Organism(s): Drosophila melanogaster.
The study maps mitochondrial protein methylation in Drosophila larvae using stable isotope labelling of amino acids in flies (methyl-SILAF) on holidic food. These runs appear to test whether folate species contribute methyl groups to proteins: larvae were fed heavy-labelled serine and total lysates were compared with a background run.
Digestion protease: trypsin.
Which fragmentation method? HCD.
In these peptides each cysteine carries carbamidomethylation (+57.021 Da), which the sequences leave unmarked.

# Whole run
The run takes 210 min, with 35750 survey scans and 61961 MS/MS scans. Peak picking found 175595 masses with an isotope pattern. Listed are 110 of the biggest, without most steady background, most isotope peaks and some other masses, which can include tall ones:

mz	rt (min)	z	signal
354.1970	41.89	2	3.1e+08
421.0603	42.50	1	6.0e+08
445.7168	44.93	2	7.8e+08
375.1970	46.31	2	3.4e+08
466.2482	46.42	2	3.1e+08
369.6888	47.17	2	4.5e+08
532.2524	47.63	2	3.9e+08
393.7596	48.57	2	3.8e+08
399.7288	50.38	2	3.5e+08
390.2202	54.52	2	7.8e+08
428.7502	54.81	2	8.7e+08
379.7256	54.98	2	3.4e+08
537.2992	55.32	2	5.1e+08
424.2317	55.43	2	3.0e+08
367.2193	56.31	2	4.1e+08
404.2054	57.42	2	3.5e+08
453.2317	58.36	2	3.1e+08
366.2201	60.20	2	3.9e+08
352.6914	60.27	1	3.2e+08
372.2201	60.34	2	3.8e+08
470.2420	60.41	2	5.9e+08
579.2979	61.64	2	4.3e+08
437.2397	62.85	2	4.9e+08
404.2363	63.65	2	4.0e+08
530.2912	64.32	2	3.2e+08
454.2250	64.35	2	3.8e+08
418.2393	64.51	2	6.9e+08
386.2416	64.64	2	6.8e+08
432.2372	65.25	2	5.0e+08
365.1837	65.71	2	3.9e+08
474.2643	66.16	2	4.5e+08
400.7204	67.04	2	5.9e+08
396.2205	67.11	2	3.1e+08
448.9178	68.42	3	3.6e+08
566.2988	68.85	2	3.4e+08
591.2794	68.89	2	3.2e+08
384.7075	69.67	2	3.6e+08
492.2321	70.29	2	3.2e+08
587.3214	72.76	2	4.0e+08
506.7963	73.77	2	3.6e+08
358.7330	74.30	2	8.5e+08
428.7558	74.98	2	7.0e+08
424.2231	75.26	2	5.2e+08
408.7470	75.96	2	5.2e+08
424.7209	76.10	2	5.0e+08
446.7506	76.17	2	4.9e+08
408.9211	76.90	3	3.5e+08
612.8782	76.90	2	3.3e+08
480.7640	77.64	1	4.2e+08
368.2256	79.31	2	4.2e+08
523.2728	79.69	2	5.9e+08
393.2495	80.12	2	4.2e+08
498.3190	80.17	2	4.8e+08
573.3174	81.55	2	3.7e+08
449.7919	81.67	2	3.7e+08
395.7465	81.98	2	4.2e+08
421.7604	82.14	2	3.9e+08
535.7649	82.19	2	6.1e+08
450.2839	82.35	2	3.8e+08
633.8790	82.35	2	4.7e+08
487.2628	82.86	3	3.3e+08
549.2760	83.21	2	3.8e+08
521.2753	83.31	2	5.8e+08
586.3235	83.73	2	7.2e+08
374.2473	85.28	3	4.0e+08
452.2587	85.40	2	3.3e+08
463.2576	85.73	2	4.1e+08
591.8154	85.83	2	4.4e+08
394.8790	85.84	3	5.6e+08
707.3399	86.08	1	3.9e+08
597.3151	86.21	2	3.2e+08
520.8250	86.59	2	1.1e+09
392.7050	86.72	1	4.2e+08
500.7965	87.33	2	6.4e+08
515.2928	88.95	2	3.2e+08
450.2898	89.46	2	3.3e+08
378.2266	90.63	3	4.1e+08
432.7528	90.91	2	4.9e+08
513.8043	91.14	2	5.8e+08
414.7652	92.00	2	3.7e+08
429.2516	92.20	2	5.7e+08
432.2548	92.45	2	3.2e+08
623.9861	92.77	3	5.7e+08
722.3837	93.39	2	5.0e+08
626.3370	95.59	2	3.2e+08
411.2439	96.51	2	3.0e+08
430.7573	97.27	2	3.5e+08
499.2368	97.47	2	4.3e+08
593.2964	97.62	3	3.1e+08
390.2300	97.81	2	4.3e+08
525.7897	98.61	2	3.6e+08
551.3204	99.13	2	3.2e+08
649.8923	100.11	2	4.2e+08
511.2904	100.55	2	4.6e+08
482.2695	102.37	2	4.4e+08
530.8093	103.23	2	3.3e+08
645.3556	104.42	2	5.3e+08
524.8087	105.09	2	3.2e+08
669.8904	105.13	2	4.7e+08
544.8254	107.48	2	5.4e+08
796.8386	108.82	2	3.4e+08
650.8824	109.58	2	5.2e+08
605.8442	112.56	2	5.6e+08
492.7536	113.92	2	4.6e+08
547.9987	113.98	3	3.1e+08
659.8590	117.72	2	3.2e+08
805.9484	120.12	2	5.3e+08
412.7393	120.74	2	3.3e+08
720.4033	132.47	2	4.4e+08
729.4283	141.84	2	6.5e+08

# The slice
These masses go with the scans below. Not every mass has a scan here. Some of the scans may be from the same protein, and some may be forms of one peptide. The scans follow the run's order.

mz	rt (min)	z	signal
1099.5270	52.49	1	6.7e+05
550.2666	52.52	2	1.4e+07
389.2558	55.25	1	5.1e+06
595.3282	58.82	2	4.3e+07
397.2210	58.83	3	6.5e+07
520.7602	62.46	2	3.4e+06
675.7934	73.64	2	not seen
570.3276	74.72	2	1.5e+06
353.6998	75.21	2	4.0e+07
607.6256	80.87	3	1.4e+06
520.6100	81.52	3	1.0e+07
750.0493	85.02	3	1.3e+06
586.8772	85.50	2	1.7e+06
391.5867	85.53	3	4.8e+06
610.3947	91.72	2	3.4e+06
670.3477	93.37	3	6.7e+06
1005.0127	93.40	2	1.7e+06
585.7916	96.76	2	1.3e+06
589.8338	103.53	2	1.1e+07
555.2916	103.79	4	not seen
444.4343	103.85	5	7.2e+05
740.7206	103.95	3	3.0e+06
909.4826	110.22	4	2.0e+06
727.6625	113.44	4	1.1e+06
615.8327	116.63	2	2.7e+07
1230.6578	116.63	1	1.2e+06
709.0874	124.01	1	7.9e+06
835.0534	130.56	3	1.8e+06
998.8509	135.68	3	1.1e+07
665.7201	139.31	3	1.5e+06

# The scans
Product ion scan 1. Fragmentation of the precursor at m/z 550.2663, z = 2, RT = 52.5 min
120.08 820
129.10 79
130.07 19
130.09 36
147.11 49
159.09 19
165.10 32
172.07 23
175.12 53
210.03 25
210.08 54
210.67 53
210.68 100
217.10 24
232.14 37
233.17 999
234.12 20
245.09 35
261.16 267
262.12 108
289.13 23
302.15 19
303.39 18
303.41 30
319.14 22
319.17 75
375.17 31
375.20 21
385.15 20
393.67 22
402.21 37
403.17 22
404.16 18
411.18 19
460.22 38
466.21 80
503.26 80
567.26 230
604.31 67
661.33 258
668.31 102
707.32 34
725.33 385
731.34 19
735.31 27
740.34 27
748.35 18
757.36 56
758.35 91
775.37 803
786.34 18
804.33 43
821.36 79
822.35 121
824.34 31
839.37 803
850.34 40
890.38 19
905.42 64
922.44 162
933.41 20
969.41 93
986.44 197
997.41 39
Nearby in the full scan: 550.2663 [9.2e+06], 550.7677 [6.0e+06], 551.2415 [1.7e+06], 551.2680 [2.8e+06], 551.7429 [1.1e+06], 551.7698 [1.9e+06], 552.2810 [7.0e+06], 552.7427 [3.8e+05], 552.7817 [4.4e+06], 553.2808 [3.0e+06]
Possible sequences:
- IFNGTTM(ox)SGR | very strong, 99%
Annotation: 233.17 = a2 | 120.08 = immonium F | 775.37 = y8-CH4SO | 839.37 = y8 | 725.33 = y7 | 261.16 = b2 | 661.33 = y7-CH4SO | 567.26 = y5 | 986.44 = y9 | 922.44 = y9-CH4SO | 822.35 = y8-NH3 | 262.12 = int. FN | 668.31 = y6 | 969.41 = y9-NH3 | 466.21 = y4 | 503.26 = y5-CH4SO | 821.36 = y8-H2O | 319.17 = y3 | 604.31 = y6-CH4SO | 175.12 = y1 | 402.21 = y4-CH4SO | 232.14 = y2 | 707.32 = y7-H2O | 172.07 = int. NG | 319.14 = int. FNG | 375.20 = b3 | 234.12 = int. FN-CO | 411.18 = y8-H2O^2 | 302.15 = y3-NH3

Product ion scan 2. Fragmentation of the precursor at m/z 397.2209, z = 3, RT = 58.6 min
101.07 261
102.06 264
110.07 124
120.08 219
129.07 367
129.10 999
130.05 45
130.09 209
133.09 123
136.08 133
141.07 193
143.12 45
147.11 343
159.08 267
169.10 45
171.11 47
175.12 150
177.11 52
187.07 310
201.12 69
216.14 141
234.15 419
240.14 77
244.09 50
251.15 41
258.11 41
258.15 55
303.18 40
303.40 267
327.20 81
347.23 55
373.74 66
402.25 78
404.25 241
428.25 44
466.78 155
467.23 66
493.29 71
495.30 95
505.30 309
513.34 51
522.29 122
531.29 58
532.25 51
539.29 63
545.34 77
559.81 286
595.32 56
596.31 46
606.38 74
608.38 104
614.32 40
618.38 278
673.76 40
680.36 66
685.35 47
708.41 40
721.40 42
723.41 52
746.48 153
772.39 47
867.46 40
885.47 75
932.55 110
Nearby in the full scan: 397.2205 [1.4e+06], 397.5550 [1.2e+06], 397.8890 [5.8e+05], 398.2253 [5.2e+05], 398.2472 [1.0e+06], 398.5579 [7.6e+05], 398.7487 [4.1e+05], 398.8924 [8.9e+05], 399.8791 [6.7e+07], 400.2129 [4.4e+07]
Possible sequences:
- AGEGEKLTGLSK | very strong, 99%
Annotation: 129.10 = y1-H2O | 234.15 = y2 | 129.07 = b2 | 147.11 = y1 | 187.07 = int. GE | 505.30 = y5 | 559.81 = y11^2 | 618.38 = y6 | 159.08 = int. TG | 102.06 = immonium E | 101.07 = a2 | 404.25 = y4 | 130.09 = y1-NH3 | 141.07 = int. TG-H2O | 466.78 = y9^2 | 746.48 = y7 | 216.14 = y2-H2O | 522.29 = y10-H2O^2 | 932.55 = y9 | 240.14 = int. EK-H2O | 201.12 = int. LS | 373.74 = y7^2 | 531.29 = y10^2 | 347.23 = y3 | 258.15 = int. EK | 244.09 = int. GEG | 685.35 = b7 | 171.11 = int. GL | 143.12 = int. GL-CO | 428.25 = int. GEKL | 258.11 = b3

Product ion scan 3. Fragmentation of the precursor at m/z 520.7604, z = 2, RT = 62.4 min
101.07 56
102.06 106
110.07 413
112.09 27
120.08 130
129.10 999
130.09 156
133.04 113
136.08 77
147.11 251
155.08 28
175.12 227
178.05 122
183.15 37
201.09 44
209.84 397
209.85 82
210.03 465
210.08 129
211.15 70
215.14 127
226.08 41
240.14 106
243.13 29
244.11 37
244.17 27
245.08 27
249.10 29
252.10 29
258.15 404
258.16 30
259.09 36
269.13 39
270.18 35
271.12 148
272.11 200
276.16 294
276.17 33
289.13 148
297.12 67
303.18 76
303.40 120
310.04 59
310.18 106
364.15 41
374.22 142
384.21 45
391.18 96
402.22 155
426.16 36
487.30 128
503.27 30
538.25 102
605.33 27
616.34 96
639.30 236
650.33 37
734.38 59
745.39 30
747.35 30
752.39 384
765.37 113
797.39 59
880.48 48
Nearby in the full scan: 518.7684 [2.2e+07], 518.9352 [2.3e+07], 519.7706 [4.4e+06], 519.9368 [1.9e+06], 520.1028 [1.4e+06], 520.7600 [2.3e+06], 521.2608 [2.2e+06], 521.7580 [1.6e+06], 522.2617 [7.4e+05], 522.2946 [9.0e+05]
Possible sequences:
- CKLTFDEK | very strong, 99%
Annotation: 129.10 = y1-H2O | 258.15 = y2-H2O | 752.39 = y6 | 276.16 = y2 | 147.11 = y1 | 639.30 = y5 | 272.11 = b2-NH3 | 130.09 = y1-NH3 | 402.22 = b3 | 271.12 = b2-H2O | 289.13 = b2 | 120.08 = immonium F | 215.14 = int. LT | 765.37 = b6 | 133.04 = a1 | 102.06 = immonium E | 538.25 = y4 | 391.18 = y3 | 734.38 = y6-H2O | 880.48 = y7 | 384.21 = b3-H2O | 364.15 = int. TFD | 650.33 = b5 | 747.35 = b6-H2O | 503.27 = b4 | 243.13 = b4-H2O^2 | 245.08 = int. DE

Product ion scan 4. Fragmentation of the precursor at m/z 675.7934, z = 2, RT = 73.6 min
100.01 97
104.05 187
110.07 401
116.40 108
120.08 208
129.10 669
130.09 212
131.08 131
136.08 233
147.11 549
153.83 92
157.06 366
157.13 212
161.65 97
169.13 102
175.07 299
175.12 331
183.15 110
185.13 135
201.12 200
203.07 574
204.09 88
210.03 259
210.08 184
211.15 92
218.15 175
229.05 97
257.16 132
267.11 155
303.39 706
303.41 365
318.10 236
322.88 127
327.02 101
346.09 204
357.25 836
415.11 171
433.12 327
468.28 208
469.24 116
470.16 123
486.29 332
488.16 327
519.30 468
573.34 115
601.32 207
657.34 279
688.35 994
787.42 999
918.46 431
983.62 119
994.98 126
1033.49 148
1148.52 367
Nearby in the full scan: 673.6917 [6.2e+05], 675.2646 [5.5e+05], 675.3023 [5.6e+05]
Possible sequences:
- SDDDMVSDEPIK | very strong, 99%
Annotation: 787.42 = y7 | 688.35 = y6 | 357.25 = y3 | 129.10 = y1-H2O | 203.07 = b2 | 147.11 = y1 | 918.46 = y8 | 1148.52 = y10 | 486.29 = y4 | 433.12 = b4 | 175.07 = a2 | 318.10 = b3 | 130.09 = y1-NH3 | 468.28 = y4-H2O | 601.32 = y5 | 346.09 = int. DDD | 104.05 = immonium M | 415.11 = b4-H2O | 1033.49 = y9 | 183.15 = int. PI-CO | 211.15 = int. PI

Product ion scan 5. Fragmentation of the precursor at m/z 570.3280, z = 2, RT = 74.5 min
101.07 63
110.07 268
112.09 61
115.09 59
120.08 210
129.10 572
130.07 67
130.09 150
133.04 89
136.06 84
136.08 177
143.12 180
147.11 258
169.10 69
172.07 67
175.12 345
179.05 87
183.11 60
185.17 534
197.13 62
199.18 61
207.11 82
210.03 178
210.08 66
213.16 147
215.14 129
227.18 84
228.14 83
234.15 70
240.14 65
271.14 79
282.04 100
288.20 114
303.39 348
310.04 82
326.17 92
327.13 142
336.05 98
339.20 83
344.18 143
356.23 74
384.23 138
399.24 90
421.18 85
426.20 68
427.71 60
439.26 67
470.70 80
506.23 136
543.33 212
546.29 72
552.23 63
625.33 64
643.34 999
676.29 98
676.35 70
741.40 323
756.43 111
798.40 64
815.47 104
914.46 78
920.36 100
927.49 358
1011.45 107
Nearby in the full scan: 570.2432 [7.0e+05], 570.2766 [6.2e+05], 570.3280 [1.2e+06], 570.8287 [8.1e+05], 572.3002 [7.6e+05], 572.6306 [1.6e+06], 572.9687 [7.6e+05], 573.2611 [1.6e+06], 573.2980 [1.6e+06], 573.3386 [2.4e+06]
Possible sequences:
- LVGNIPGGDVAK | strong, 90%
Annotation: 643.34 = y7 | 129.10 = y1-H2O | 185.17 = a2 | 927.49 = y10 | 147.11 = y1 | 130.09 = y1-NH3 | 213.16 = b2 | 327.13 = int. PGGD | 384.23 = b4 | 756.43 = y8 | 271.14 = int. VGN | 356.23 = a4 | 546.29 = y6 | 426.20 = int. PGGDV | 625.33 = y7-H2O

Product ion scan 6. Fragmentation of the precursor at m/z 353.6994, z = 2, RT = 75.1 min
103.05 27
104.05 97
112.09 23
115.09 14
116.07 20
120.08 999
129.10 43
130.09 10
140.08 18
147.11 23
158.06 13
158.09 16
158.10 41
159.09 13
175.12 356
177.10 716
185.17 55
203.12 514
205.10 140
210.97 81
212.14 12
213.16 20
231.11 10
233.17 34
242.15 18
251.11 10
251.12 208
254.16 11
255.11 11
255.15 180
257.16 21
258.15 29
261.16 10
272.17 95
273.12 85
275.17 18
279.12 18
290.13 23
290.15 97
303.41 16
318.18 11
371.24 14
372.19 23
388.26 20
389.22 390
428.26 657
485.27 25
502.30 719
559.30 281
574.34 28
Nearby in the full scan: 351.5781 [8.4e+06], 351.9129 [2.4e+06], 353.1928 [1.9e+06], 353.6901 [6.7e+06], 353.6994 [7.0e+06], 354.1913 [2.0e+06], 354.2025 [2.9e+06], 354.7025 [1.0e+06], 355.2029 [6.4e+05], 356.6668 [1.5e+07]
Possible sequences:
- LGFAGNK | weak, 60%
- something unlisted | weak, 40%
Annotation: 120.08 = immonium F | 389.22 = b4 | 129.10 = y1-H2O | 372.19 = y4-NH3 | 147.11 = y1 | 318.18 = b3 | 261.16 = y2 | 130.09 = y1-NH3

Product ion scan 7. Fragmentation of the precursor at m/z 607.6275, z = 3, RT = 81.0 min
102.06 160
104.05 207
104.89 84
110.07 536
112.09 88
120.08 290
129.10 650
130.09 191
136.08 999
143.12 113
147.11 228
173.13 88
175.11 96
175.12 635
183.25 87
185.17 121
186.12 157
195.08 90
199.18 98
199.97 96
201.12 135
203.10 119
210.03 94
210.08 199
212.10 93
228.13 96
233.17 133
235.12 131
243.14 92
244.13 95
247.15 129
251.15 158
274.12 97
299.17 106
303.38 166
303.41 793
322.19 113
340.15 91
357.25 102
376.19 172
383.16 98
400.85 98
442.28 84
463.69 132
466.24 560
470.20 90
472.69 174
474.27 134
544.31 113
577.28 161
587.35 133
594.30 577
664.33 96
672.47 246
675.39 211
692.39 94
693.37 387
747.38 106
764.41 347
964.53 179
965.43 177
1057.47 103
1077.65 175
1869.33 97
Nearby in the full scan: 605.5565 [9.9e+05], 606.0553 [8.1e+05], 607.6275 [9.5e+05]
Possible sequences:
- YPNTDHESLAVQGSFR | very strong, 99%
Annotation: 136.08 = immonium Y | 175.12 = y1 | 594.30 = y5 | 466.24 = y4 | 110.07 = immonium H | 693.37 = y6 | 764.41 = y7 | 120.08 = immonium F | 964.53 = y9 | 472.69 = b8^2 | 577.28 = y5-NH3 | 102.06 = immonium E | 201.12 = int. SL | 463.69 = b8-H2O^2 | 322.19 = y2 | 747.38 = y7-NH3 | 299.17 = int. AVQ | 1057.47 = b9 | 228.13 = int. VQ | 664.33 = y12-H2O^2 | 212.10 = int. PN | 112.09 = immonium R-NH3 | 173.13 = int. SL-CO

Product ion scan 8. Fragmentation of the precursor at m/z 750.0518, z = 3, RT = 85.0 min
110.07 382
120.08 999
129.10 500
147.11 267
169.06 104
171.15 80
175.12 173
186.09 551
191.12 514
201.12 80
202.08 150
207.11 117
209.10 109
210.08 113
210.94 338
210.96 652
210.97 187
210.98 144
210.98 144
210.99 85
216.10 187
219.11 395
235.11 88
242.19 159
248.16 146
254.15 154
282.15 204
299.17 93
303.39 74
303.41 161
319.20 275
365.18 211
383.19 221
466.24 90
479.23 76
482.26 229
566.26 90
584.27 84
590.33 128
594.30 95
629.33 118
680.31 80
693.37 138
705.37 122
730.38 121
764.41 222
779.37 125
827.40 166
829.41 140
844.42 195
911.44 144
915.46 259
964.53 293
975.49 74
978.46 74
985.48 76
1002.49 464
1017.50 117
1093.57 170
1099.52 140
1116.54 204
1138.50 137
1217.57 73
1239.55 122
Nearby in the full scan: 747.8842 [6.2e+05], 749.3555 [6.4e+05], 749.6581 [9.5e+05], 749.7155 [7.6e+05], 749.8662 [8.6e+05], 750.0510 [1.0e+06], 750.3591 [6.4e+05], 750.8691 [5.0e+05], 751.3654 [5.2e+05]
Possible sequences:
- GQLKYPNTDHESLAVQGSFR via the M+1 peak | very strong, 99%
Annotation: 120.08 = immonium F | 186.09 = b2 | 110.07 = immonium H | 964.53 = y9 | 764.41 = y7 | 282.15 = b3-NH3 | 175.12 = y1 | 1093.57 = y10 | 829.41 = y15^2 | 693.37 = y6 | 590.33 = b5 | 1017.50 = b9 | 169.06 = b2-NH3 | 594.30 = y5 | 299.17 = b3 | 466.24 = y4

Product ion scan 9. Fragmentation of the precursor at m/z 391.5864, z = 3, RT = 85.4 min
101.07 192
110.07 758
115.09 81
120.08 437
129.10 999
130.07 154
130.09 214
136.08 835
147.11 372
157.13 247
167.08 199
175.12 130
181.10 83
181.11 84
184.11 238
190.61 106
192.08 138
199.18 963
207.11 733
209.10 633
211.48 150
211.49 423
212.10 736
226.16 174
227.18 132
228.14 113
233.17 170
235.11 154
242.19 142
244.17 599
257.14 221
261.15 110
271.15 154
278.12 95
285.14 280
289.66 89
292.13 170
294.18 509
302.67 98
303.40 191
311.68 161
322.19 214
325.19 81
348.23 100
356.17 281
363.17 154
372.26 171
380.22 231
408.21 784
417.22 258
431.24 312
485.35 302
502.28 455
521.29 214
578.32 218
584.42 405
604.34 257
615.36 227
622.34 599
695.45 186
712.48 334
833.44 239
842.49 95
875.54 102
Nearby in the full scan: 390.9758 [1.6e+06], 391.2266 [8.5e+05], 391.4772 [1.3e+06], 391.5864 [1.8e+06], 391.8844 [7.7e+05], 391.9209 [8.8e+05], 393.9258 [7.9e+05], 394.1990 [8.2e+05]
Possible sequences:
- LIAYQVLKPK | very strong, 99%
Annotation: 129.10 = y1-H2O | 199.18 = a2 | 136.08 = immonium Y | 244.17 = y2 | 584.42 = y5 | 147.11 = y1 | 712.48 = y6 | 485.35 = y4 | 130.09 = y1-NH3 | 101.07 = immonium Q | 695.45 = y6-NH3 | 226.16 = y2-H2O | 372.26 = y3 | 363.17 = int. AYQ | 227.18 = b2 | 875.54 = y7 | 348.23 = y6-NH3^2

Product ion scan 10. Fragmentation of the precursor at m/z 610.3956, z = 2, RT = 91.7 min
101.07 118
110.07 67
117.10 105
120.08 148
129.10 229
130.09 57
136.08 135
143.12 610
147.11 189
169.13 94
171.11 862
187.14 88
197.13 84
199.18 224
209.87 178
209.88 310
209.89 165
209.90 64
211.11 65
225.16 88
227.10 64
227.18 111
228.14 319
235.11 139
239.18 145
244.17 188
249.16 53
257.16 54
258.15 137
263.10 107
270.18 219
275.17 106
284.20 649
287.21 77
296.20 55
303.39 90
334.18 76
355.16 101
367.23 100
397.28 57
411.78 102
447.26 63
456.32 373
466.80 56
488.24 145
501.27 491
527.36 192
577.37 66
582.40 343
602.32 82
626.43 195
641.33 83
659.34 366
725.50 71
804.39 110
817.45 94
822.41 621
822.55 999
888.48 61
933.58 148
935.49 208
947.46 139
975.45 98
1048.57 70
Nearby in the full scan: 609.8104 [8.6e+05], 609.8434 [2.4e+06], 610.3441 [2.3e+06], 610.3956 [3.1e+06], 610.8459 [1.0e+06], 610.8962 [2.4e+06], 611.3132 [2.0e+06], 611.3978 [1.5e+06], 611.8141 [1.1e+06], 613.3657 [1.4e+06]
Possible sequences:
- AVVQPVVAPIVK | very strong, 99%
Annotation: 822.55 = y8 | 171.11 = b2 | 143.12 = a2 | 456.32 = y4 | 129.10 = y1-H2O | 270.18 = b3 | 626.43 = y6 | 527.36 = y5 | 147.11 = y1 | 933.58 = y9-NH3 | 101.07 = immonium Q | 411.78 = y8^2 | 367.23 = int. PVVA | 725.50 = y7 | 577.37 = int. PVVAPI | 130.09 = y1-NH3 | 296.20 = int. PVV

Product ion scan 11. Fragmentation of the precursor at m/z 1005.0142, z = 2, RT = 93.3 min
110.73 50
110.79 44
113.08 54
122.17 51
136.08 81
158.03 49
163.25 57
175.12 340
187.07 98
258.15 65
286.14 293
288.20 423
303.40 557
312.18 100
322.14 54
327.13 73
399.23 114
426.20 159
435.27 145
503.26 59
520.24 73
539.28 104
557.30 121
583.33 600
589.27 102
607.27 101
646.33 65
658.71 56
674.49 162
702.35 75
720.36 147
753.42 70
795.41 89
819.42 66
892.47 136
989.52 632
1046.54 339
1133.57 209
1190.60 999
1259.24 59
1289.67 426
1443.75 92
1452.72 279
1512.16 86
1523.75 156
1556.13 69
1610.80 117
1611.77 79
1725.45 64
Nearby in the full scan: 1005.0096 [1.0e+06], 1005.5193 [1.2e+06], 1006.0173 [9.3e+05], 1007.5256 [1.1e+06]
Possible sequences:
- GEVLSAYVGSGPPPDTGLHR | very strong, 99%
Annotation: 1190.60 = y12 | 989.52 = y9 | 583.33 = y5 | 1289.67 = y13 | 175.12 = y1 | 1046.54 = y10 | 286.14 = b3 | 1452.72 = y14 | 1133.57 = y11 | 1523.75 = y15 | 720.36 = b7 | 892.47 = y8 | 557.30 = b6 | 1610.80 = y16 | 399.23 = b4 | 539.28 = b6-H2O | 312.18 = y2 | 187.07 = b2 | 795.41 = y7 | 136.08 = immonium Y | 702.35 = b7-H2O | 819.42 = b8 | 258.15 = a3

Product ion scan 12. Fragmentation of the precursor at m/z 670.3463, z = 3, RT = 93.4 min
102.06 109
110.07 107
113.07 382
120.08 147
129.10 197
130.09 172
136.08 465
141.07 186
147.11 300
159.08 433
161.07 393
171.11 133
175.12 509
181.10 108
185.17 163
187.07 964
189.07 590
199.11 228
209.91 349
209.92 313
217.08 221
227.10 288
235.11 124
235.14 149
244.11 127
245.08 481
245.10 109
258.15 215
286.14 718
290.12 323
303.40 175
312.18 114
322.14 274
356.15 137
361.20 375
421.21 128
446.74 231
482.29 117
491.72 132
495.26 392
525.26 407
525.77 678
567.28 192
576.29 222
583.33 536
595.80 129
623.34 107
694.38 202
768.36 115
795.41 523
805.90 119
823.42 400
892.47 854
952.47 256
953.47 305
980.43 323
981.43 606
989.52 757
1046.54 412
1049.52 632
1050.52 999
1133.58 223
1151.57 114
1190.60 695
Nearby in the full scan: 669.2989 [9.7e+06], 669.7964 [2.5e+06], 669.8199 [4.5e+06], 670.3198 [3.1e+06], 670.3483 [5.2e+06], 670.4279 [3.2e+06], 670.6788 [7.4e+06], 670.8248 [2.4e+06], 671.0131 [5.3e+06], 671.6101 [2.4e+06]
The same neutral mass as scan 11, in a different charge state and at about the same time. Recurring here: that scan's y2, y5, y7, y8, y9, y10, y11 and y12.
Possible sequences:
- GEVLSAYVGSGPPPDTGLHR | very strong, 99%
Annotation: 187.07 = b2 | 892.47 = y8 | 989.52 = y9 | 286.14 = b3 | 1190.60 = y12 | 583.33 = y5 | 795.41 = y7 | 175.12 = y1 | 136.08 = immonium Y | 159.08 = a2 | 1046.54 = y10 | 495.26 = y9^2 | 322.14 = int. SAY | 446.74 = y8^2 | 1133.58 = y11 | 217.08 = int. DT | 258.15 = a3 | 171.11 = int. GL | 595.80 = y12^2 | 421.21 = int. SAYV | 235.11 = int. AY | 805.90 = y16^2 | 482.29 = y4 | 312.18 = y2 | 102.06 = immonium E | 110.07 = immonium H

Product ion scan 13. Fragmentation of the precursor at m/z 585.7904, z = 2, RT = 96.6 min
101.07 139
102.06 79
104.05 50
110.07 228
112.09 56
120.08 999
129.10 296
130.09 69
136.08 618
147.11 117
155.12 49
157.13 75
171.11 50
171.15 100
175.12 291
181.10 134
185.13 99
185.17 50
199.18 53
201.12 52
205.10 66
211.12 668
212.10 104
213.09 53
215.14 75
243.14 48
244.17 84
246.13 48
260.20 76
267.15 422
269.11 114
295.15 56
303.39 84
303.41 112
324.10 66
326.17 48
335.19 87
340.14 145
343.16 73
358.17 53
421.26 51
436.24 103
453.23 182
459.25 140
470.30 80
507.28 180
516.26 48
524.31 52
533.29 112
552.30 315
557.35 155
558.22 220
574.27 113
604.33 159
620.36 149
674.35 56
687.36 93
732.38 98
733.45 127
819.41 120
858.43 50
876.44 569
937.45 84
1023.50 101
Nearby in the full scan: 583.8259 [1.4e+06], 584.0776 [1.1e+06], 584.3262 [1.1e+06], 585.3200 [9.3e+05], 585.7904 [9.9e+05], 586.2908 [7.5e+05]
Possible sequences:
- FFGSQAATWR | very strong, 99%
Annotation: 120.08 = immonium F | 876.44 = y8 | 267.15 = a2 | 175.12 = y1 | 604.33 = y5 | 101.07 = immonium Q | 819.41 = y7 | 533.29 = y4 | 1023.50 = y9 | 732.38 = y6 | 295.15 = b2 | 112.09 = immonium R-NH3 | 358.17 = int. SQAA | 858.43 = y8-H2O | 516.26 = y4-NH3

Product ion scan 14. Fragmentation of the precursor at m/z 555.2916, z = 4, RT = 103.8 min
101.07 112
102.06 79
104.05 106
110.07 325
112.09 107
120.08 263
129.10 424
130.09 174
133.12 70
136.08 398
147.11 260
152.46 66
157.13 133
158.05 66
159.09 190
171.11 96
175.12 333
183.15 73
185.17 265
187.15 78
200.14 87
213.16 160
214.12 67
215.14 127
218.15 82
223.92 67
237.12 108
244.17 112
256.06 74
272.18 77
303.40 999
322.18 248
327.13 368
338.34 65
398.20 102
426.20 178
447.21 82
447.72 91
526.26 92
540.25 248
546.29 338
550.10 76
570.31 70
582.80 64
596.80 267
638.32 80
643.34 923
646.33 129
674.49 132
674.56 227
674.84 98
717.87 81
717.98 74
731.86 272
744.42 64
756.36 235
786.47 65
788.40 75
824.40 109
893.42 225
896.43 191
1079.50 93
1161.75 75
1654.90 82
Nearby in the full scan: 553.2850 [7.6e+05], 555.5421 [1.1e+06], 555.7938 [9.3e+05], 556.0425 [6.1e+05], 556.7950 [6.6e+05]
Relative to scan 5, the neutral mass is about 1078.50 Da heavier. The peaks in common include scan 5's y1, y6 and y7.
Possible sequences:
- FREWHHWLVGNIPGGDVAK | very strong, 99%
Annotation: 643.34 = y7 | 129.10 = y1-H2O | 327.13 = int. PGGD | 546.29 = y6 | 110.07 = immonium H | 731.86 = b11^2 | 596.80 = b8^2 | 185.17 = int. LV-CO | 120.08 = immonium F | 147.11 = y1 | 322.18 = y7^2 | 540.25 = b7^2 | 756.36 = b5 | 893.42 = b6 | 159.09 = immonium W | 426.20 = int. PGGDV | 130.09 = y1-NH3 | 213.16 = int. LV | 646.33 = b9^2 | 112.09 = immonium R-NH3 | 398.20 = b8^3 | 674.84 = b10^2 | 171.11 = int. VA | 1079.50 = b7 | 447.72 = b6^2 M+1 | 200.14 = y2-H2O | 447.21 = b6^2 | 218.15 = y2 | 102.06 = immonium E

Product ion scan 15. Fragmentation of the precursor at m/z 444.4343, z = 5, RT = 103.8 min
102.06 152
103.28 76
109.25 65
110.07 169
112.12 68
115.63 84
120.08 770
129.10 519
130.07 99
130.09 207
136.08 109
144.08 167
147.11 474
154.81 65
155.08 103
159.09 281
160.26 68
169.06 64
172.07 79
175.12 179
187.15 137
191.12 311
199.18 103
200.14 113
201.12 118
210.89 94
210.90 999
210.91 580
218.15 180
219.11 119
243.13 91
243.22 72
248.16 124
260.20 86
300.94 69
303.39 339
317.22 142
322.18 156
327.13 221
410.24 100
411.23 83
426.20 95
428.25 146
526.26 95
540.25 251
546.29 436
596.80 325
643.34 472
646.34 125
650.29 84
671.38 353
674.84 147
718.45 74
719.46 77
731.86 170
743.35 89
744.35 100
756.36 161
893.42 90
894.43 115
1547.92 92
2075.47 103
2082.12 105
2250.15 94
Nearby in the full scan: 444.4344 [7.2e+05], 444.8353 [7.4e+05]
Same neutral mass as scan 14, in a different charge state and at about the same time. The peaks in common include that scan's b9^2, b10^2, b11^2, y1, y2, y6, y7 and y7^2.
Possible sequences:
- FREWHHWLVGNIPGGDVAK | very strong, 99%
Annotation: 120.08 = immonium F | 129.10 = y1-H2O | 147.11 = y1 | 643.34 = y7 | 546.29 = y6 | 596.80 = b8^2 | 159.09 = immonium W | 540.25 = b7^2 | 327.13 = int. PGGD | 130.09 = y1-NH3 | 218.15 = y2 | 731.86 = b11^2 | 110.07 = immonium H | 144.08 = b2-NH3^2 | 756.36 = b5 | 322.18 = y7^2 | 102.06 = immonium E | 674.84 = b10^2 | 317.22 = y3 | 646.34 = b9^2 | 201.12 = y2-NH3 | 200.14 = y2-H2O | 155.08 = int. PG | 426.20 = int. PGGDV | 893.42 = b6 | 172.07 = int. GN

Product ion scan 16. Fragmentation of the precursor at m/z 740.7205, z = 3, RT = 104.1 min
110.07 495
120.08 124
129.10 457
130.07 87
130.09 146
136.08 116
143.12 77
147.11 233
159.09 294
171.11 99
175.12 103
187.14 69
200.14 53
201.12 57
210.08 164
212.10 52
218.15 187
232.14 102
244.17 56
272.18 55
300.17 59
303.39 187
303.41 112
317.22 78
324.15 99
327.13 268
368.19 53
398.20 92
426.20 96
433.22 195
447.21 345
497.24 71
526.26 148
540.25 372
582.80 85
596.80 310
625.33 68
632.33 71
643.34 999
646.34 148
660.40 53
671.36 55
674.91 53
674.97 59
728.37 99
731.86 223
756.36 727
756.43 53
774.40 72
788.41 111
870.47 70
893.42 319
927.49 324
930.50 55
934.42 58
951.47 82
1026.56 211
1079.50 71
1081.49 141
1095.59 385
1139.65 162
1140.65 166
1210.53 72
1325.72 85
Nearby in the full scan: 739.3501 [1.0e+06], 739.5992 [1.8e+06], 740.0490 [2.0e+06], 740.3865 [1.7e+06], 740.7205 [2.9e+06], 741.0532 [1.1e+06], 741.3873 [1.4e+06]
Possible sequences:
- FREWHHWLVGNIPGGDVAK via the M+2 peak | very strong, 99%
Annotation: 643.34 = y7 | 756.36 = b5 | 110.07 = immonium H | 129.10 = y1-H2O | 540.25 = b7^2 | 447.21 = b6^2 | 927.49 = y10 | 893.42 = b6 | 596.80 = b8^2 | 159.09 = immonium W | 327.13 = int. PGGD | 147.11 = y1 | 731.86 = b11^2 | 1026.56 = y11 | 433.22 = b3 | 218.15 = y2 | 1140.65 = y12 M+1 | 1139.65 = y12 | 646.34 = b9^2 | 130.09 = y1-NH3 | 120.08 = immonium F | 788.41 = b12^2 | 324.15 = int. WH | 728.37 = a5 | 171.11 = int. VA | 426.20 = int. PGGDV | 1325.72 = y13 | 951.47 = b16^2 | 317.22 = y3 | 143.12 = int. VA-CO | 1079.50 = b7 | 497.24 = int. PGGDVA | 870.47 = y9 | 625.33 = y7-H2O | 300.17 = int. WL | 201.12 = y2-NH3 | 272.18 = int. WL-CO | 756.43 = y8 | 200.14 = y2-H2O | 212.10 = int. PGG

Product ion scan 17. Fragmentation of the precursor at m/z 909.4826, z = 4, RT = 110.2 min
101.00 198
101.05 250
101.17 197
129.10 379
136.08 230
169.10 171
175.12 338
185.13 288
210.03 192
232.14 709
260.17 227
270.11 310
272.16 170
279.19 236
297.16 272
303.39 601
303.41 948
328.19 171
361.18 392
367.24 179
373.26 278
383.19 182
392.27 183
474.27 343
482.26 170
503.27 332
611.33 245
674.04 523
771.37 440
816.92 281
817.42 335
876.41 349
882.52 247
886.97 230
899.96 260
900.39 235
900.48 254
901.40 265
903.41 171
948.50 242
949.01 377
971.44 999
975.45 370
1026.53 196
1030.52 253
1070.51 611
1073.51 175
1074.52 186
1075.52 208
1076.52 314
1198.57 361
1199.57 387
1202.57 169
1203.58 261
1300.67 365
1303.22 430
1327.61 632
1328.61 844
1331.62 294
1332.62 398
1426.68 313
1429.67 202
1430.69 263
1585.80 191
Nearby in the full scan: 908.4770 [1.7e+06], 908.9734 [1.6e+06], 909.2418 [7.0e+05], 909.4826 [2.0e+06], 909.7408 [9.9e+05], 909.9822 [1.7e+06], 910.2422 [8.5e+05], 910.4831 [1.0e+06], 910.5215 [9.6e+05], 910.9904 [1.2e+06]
Possible sequences:
- APAQTAVVEYPGDIVVKPGQ(deam)VLTPTQVKDEPCVK | weak, 50%
- something unlisted | weak, 50%
Annotation: 1303.22 = y24^2 | 129.10 = y1-H2O | 949.01 = y17^2 | 1300.67 = y11 | 503.27 = y4 | 900.48 = y16^2 | 1030.52 = b10 | 136.08 = immonium Y | 169.10 = b2

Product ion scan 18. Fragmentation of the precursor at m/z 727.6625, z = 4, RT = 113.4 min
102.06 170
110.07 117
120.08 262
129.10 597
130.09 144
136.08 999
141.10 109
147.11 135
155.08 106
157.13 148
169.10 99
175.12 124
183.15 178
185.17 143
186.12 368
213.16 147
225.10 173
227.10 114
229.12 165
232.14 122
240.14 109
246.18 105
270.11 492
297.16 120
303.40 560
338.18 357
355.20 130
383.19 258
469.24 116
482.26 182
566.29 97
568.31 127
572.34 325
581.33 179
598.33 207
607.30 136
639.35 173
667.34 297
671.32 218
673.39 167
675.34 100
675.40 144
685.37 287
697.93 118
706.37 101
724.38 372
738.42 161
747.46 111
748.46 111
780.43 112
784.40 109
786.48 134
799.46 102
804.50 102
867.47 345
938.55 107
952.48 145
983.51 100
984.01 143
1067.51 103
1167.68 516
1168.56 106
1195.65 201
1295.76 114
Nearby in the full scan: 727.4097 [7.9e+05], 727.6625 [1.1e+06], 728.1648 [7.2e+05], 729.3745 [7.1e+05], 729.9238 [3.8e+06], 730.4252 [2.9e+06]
Possible sequences:
- APAQTAVVEYPGDIVVKPGQVLTPTQVK via the M+2 peak | very strong, 99%
Annotation: 136.08 = immonium Y | 129.10 = y1-H2O | 1167.68 = y11 | 270.11 = int. PGD | 867.47 = b9 | 572.34 = y5 | 383.19 = int. PGDI | 482.26 = int. PGDIV | 581.33 = int. PGDIVV | 639.35 = b7 | 102.06 = immonium E | 673.39 = y6 | 738.42 = b8 | 130.09 = y1-NH3 | 147.11 = y1 | 786.48 = y7 | 568.31 = int. PAQTAV | 297.16 = int. PAQ | 697.93 = y13^2 | 469.24 = b5 | 1295.76 = y12 | 747.46 = y14^2 | 240.14 = b3 | 141.10 = a2 | 938.55 = y18^2 | 246.18 = y2 | 169.10 = b2

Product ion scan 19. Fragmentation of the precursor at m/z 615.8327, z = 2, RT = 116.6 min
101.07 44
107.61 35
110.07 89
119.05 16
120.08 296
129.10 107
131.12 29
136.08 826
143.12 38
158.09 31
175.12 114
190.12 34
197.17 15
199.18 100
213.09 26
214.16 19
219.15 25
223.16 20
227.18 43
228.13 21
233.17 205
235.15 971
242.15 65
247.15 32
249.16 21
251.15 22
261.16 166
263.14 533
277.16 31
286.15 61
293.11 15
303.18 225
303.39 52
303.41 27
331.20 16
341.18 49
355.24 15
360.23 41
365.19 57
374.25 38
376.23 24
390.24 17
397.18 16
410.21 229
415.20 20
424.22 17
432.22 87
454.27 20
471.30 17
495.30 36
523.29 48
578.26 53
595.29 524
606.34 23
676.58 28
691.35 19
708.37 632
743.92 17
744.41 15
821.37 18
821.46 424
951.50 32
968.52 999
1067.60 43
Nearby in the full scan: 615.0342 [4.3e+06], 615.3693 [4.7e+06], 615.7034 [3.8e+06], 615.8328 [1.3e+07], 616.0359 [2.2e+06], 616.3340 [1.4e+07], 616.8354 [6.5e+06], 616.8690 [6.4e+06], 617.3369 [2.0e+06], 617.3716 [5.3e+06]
Possible sequences:
- YVFLIYEQR | very strong, 99%
Annotation: 968.52 = y7 | 235.15 = a2 | 136.08 = immonium Y | 708.37 = y5 | 263.14 = b2 | 595.29 = y4 | 821.46 = y6 | 120.08 = immonium F | 410.21 = b3 | 303.18 = y2 | 233.17 = int. FL-CO | 261.16 = int. FL | 175.12 = y1 | 199.18 = int. LI-CO | 432.22 = y3 | 286.15 = y2-NH3 | 578.26 = y4-NH3 | 523.29 = b4 | 101.07 = immonium Q | 1067.60 = y8 | 227.18 = int. LI | 360.23 = int. VFL | 374.25 = int. FLI | 495.30 = a4 | 247.15 = int. VF | 951.50 = y7-NH3 | 277.16 = int. IY | 158.09 = y1-NH3 | 219.15 = int. VF-CO | 249.16 = int. IY-CO | 415.20 = y3-NH3 | 691.35 = y5-NH3 | 390.24 = int. LIY | 293.11 = int. YE

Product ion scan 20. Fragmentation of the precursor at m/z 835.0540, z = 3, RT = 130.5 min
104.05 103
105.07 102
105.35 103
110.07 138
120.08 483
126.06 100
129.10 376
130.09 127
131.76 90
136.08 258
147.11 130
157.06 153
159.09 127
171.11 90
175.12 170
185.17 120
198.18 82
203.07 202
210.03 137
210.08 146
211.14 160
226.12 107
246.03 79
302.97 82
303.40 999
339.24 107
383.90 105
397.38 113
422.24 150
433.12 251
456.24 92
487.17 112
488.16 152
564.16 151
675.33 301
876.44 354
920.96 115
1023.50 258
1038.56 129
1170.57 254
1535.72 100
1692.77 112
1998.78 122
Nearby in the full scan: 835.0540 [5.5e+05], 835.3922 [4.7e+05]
Possible sequences:
- SDDDMVSDEPIKFFGSQAATWR via the M+1 peak | strong, 90%
Annotation: 120.08 = immonium F | 876.44 = y8 | 1023.50 = y9 | 1170.57 = y10 | 433.12 = b4 | 203.07 = b2 | 175.12 = y1 | 564.16 = b5 | 159.09 = immonium W | 339.24 = int. PIK | 104.05 = immonium M

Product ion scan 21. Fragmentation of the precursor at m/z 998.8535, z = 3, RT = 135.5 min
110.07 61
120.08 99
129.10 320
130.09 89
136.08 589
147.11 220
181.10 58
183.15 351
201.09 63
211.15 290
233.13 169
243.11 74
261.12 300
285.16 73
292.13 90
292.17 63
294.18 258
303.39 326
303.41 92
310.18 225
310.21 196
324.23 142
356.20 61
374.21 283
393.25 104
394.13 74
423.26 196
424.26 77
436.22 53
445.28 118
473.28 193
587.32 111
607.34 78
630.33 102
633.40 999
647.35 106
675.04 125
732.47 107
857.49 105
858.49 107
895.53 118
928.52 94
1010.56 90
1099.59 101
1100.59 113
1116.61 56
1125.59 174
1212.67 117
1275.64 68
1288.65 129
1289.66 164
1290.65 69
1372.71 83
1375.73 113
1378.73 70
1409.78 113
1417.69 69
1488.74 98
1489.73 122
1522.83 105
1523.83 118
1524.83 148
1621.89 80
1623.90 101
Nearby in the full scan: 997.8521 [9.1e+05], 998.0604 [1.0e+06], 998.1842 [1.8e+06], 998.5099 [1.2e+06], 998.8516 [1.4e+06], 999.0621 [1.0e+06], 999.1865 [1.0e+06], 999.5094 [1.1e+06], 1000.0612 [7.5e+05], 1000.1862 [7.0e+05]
Possible sequences:
- KYALGNPIAGNLYQAEYDDYVPILYK via the M+3 peak | very strong, 98%
Annotation: 633.40 = y5 | 136.08 = immonium Y | 183.15 = int. PI-CO | 129.10 = y1-H2O | 211.15 = int. PI | 310.18 = y2 | 147.11 = y1 | 423.26 = y3 | 310.21 = int. VPI | 473.28 = int. YVPI | 1125.59 = y9 | 324.23 = int. PIL | 1288.65 = y10 | 1489.73 = y12 M+1 | 895.53 = y7 | 1212.67 = b12 | 1100.59 = b11 M+1 | 1375.73 = b13 | 732.47 = y6 | 858.49 = b8 M+1 | 647.35 = b6 | 857.49 = b8 | 630.33 = b6-NH3 | 1099.59 = b11 | 1488.74 = y12 | 928.52 = b9 | 292.13 = int. YQ | 1010.56 = y8 | 130.09 = y1-NH3 | 243.11 = int. AGN | 394.13 = int. YDD | 285.16 = int. LGN | 1417.69 = y11 | 292.17 = b2 | 201.09 = int. AE | 356.20 = int. ALGN

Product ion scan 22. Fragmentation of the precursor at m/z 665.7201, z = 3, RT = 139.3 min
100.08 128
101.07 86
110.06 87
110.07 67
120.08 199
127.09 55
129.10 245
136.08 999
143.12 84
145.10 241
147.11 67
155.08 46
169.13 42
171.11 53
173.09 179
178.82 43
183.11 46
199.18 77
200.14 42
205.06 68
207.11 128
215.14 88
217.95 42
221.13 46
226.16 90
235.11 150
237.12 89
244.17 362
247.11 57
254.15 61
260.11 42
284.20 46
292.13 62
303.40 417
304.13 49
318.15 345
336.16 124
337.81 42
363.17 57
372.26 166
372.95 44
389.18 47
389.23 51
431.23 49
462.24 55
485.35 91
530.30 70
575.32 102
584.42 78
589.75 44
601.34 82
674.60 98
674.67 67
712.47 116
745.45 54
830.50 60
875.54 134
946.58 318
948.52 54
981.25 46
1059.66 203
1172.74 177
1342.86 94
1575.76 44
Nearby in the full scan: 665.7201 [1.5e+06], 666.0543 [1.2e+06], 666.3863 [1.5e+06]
Compared with scan 9, the neutral mass is about 822.40 Da heavier. Shared peaks include scan 9's y1, y2, y3, y4, y5, y6 and y7.
Possible sequences:
- ATYAVM(ox)GLLIAYQVLKPK | very strong, 99%
Annotation: 136.08 = immonium Y | 244.17 = y2 | 318.15 = b3-H2O | 946.58 = y8 | 129.10 = y1-H2O | 145.10 = a2 | 1059.66 = y9 | 173.09 = b2 | 1172.74 = y10 | 372.26 = y3 | 235.11 = int. YA | 875.54 = y7 | 207.11 = int. YA-CO | 336.16 = b3 | 712.47 = y6 | 1342.86 = y12 | 485.35 = y4 | 226.16 = y2-H2O | 101.07 = immonium Q | 143.12 = int. AV-CO | 584.42 = y5 | 205.06 = int. M(ox)G | 147.11 = y1 | 292.13 = int. YQ | 830.50 = y15^2 | 247.11 = int. VM(ox) | 363.17 = int. AYQ | 462.24 = int. AYQV | 745.45 = y13^2 | 171.11 = int. AV | 304.13 = int. VM(ox)G | 431.23 = int. M(ox)GLL | 389.18 = b4-H2O | 155.08 = b2-H2O | 284.20 = y5-NH3^2

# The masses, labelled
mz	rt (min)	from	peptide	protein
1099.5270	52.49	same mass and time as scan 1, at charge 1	IFNGTTM(ox)SGR	Neb-cGP
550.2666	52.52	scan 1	IFNGTTM(ox)SGR	Neb-cGP
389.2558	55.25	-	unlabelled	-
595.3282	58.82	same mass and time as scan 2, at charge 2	AGEGEKLTGLSK	Neb-cGP
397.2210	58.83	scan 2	AGEGEKLTGLSK	Neb-cGP
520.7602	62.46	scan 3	CKLTFDEK	GH25425p (Q9VK60)
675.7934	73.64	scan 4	SDDDMVSDEPIK	RH67738p (Q8IGB5)
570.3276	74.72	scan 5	LVGNIPGGDVAK	GH25425p (Q9VK60)
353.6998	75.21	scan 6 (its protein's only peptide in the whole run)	LGFAGNK (uncertain)	Arp3, if the peptide is right (rests on one peptide)
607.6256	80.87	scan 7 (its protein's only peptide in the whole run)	YPNTDHESLAVQGSFR	Lcp65Ae (rests on one peptide)
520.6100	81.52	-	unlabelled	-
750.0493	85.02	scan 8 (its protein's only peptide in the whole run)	GQLKYPNTDHESLAVQGSFR via the M+1 peak	Lcp65Ae (rests on one peptide)
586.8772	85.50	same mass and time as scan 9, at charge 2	LIAYQVLKPK	Neb-cGP
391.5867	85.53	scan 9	LIAYQVLKPK	Neb-cGP
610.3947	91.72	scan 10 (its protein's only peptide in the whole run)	AVVQPVVAPIVK	GEO07733p1 (Q9VV30) (rests on one peptide)
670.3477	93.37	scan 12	GEVLSAYVGSGPPPDTGLHR	GH25425p (Q9VK60)
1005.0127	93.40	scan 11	GEVLSAYVGSGPPPDTGLHR	GH25425p (Q9VK60)
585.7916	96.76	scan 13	FFGSQAATWR	RH67738p (Q8IGB5)
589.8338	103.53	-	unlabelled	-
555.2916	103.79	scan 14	FREWHHWLVGNIPGGDVAK	GH25425p (Q9VK60)
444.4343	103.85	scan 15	FREWHHWLVGNIPGGDVAK	GH25425p (Q9VK60)
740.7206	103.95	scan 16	FREWHHWLVGNIPGGDVAK via the M+2 peak	GH25425p (Q9VK60)
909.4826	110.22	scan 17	APAQTAVVEYPGDIVVKPGQ(deam)VLTPTQVKDEPCVK (uncertain)	GH25425p (Q9VK60), if the peptide is right
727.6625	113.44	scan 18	APAQTAVVEYPGDIVVKPGQVLTPTQVK via the M+2 peak	GH25425p (Q9VK60)
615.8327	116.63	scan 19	YVFLIYEQR	GH25425p (Q9VK60)
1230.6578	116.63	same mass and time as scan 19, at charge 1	YVFLIYEQR	GH25425p (Q9VK60)
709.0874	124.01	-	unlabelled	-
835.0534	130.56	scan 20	SDDDMVSDEPIKFFGSQAATWR via the M+1 peak	RH67738p (Q8IGB5)
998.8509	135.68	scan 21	KYALGNPIAGNLYQAEYDDYVPILYK via the M+3 peak	GH25425p (Q9VK60)
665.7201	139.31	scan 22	ATYAVM(ox)GLLIAYQVLKPK	Neb-cGP

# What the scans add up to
- Scans 1, 2, 9 and 22: 4 peptides of Neb-cGP, isoform A (Neb-cGP, Q9W2U8). These scans cover residues 2-23 and 29-46 of its 48 residues.
- Scans 3, 5, 11, 12, 14, 15, 16, 18, 19 and 21: 7 peptides of GH25425p (Dmel\CG6180, Q9VK60). These scans cover residues 93-120, 152-207 and 228-253 of its 257 residues. Scan 17 may belong here too.
- Scans 4, 13 and 20: 3 peptides of RH67738p (CG30373, Q8IGB5). These scans cover residues 60-81 of its 179 residues.
- Scans 7 and 8: 2 peptides of Lcp65Ae (Lcp65Ae, P91942). These scans cover residues 49-68 of its 99 residues.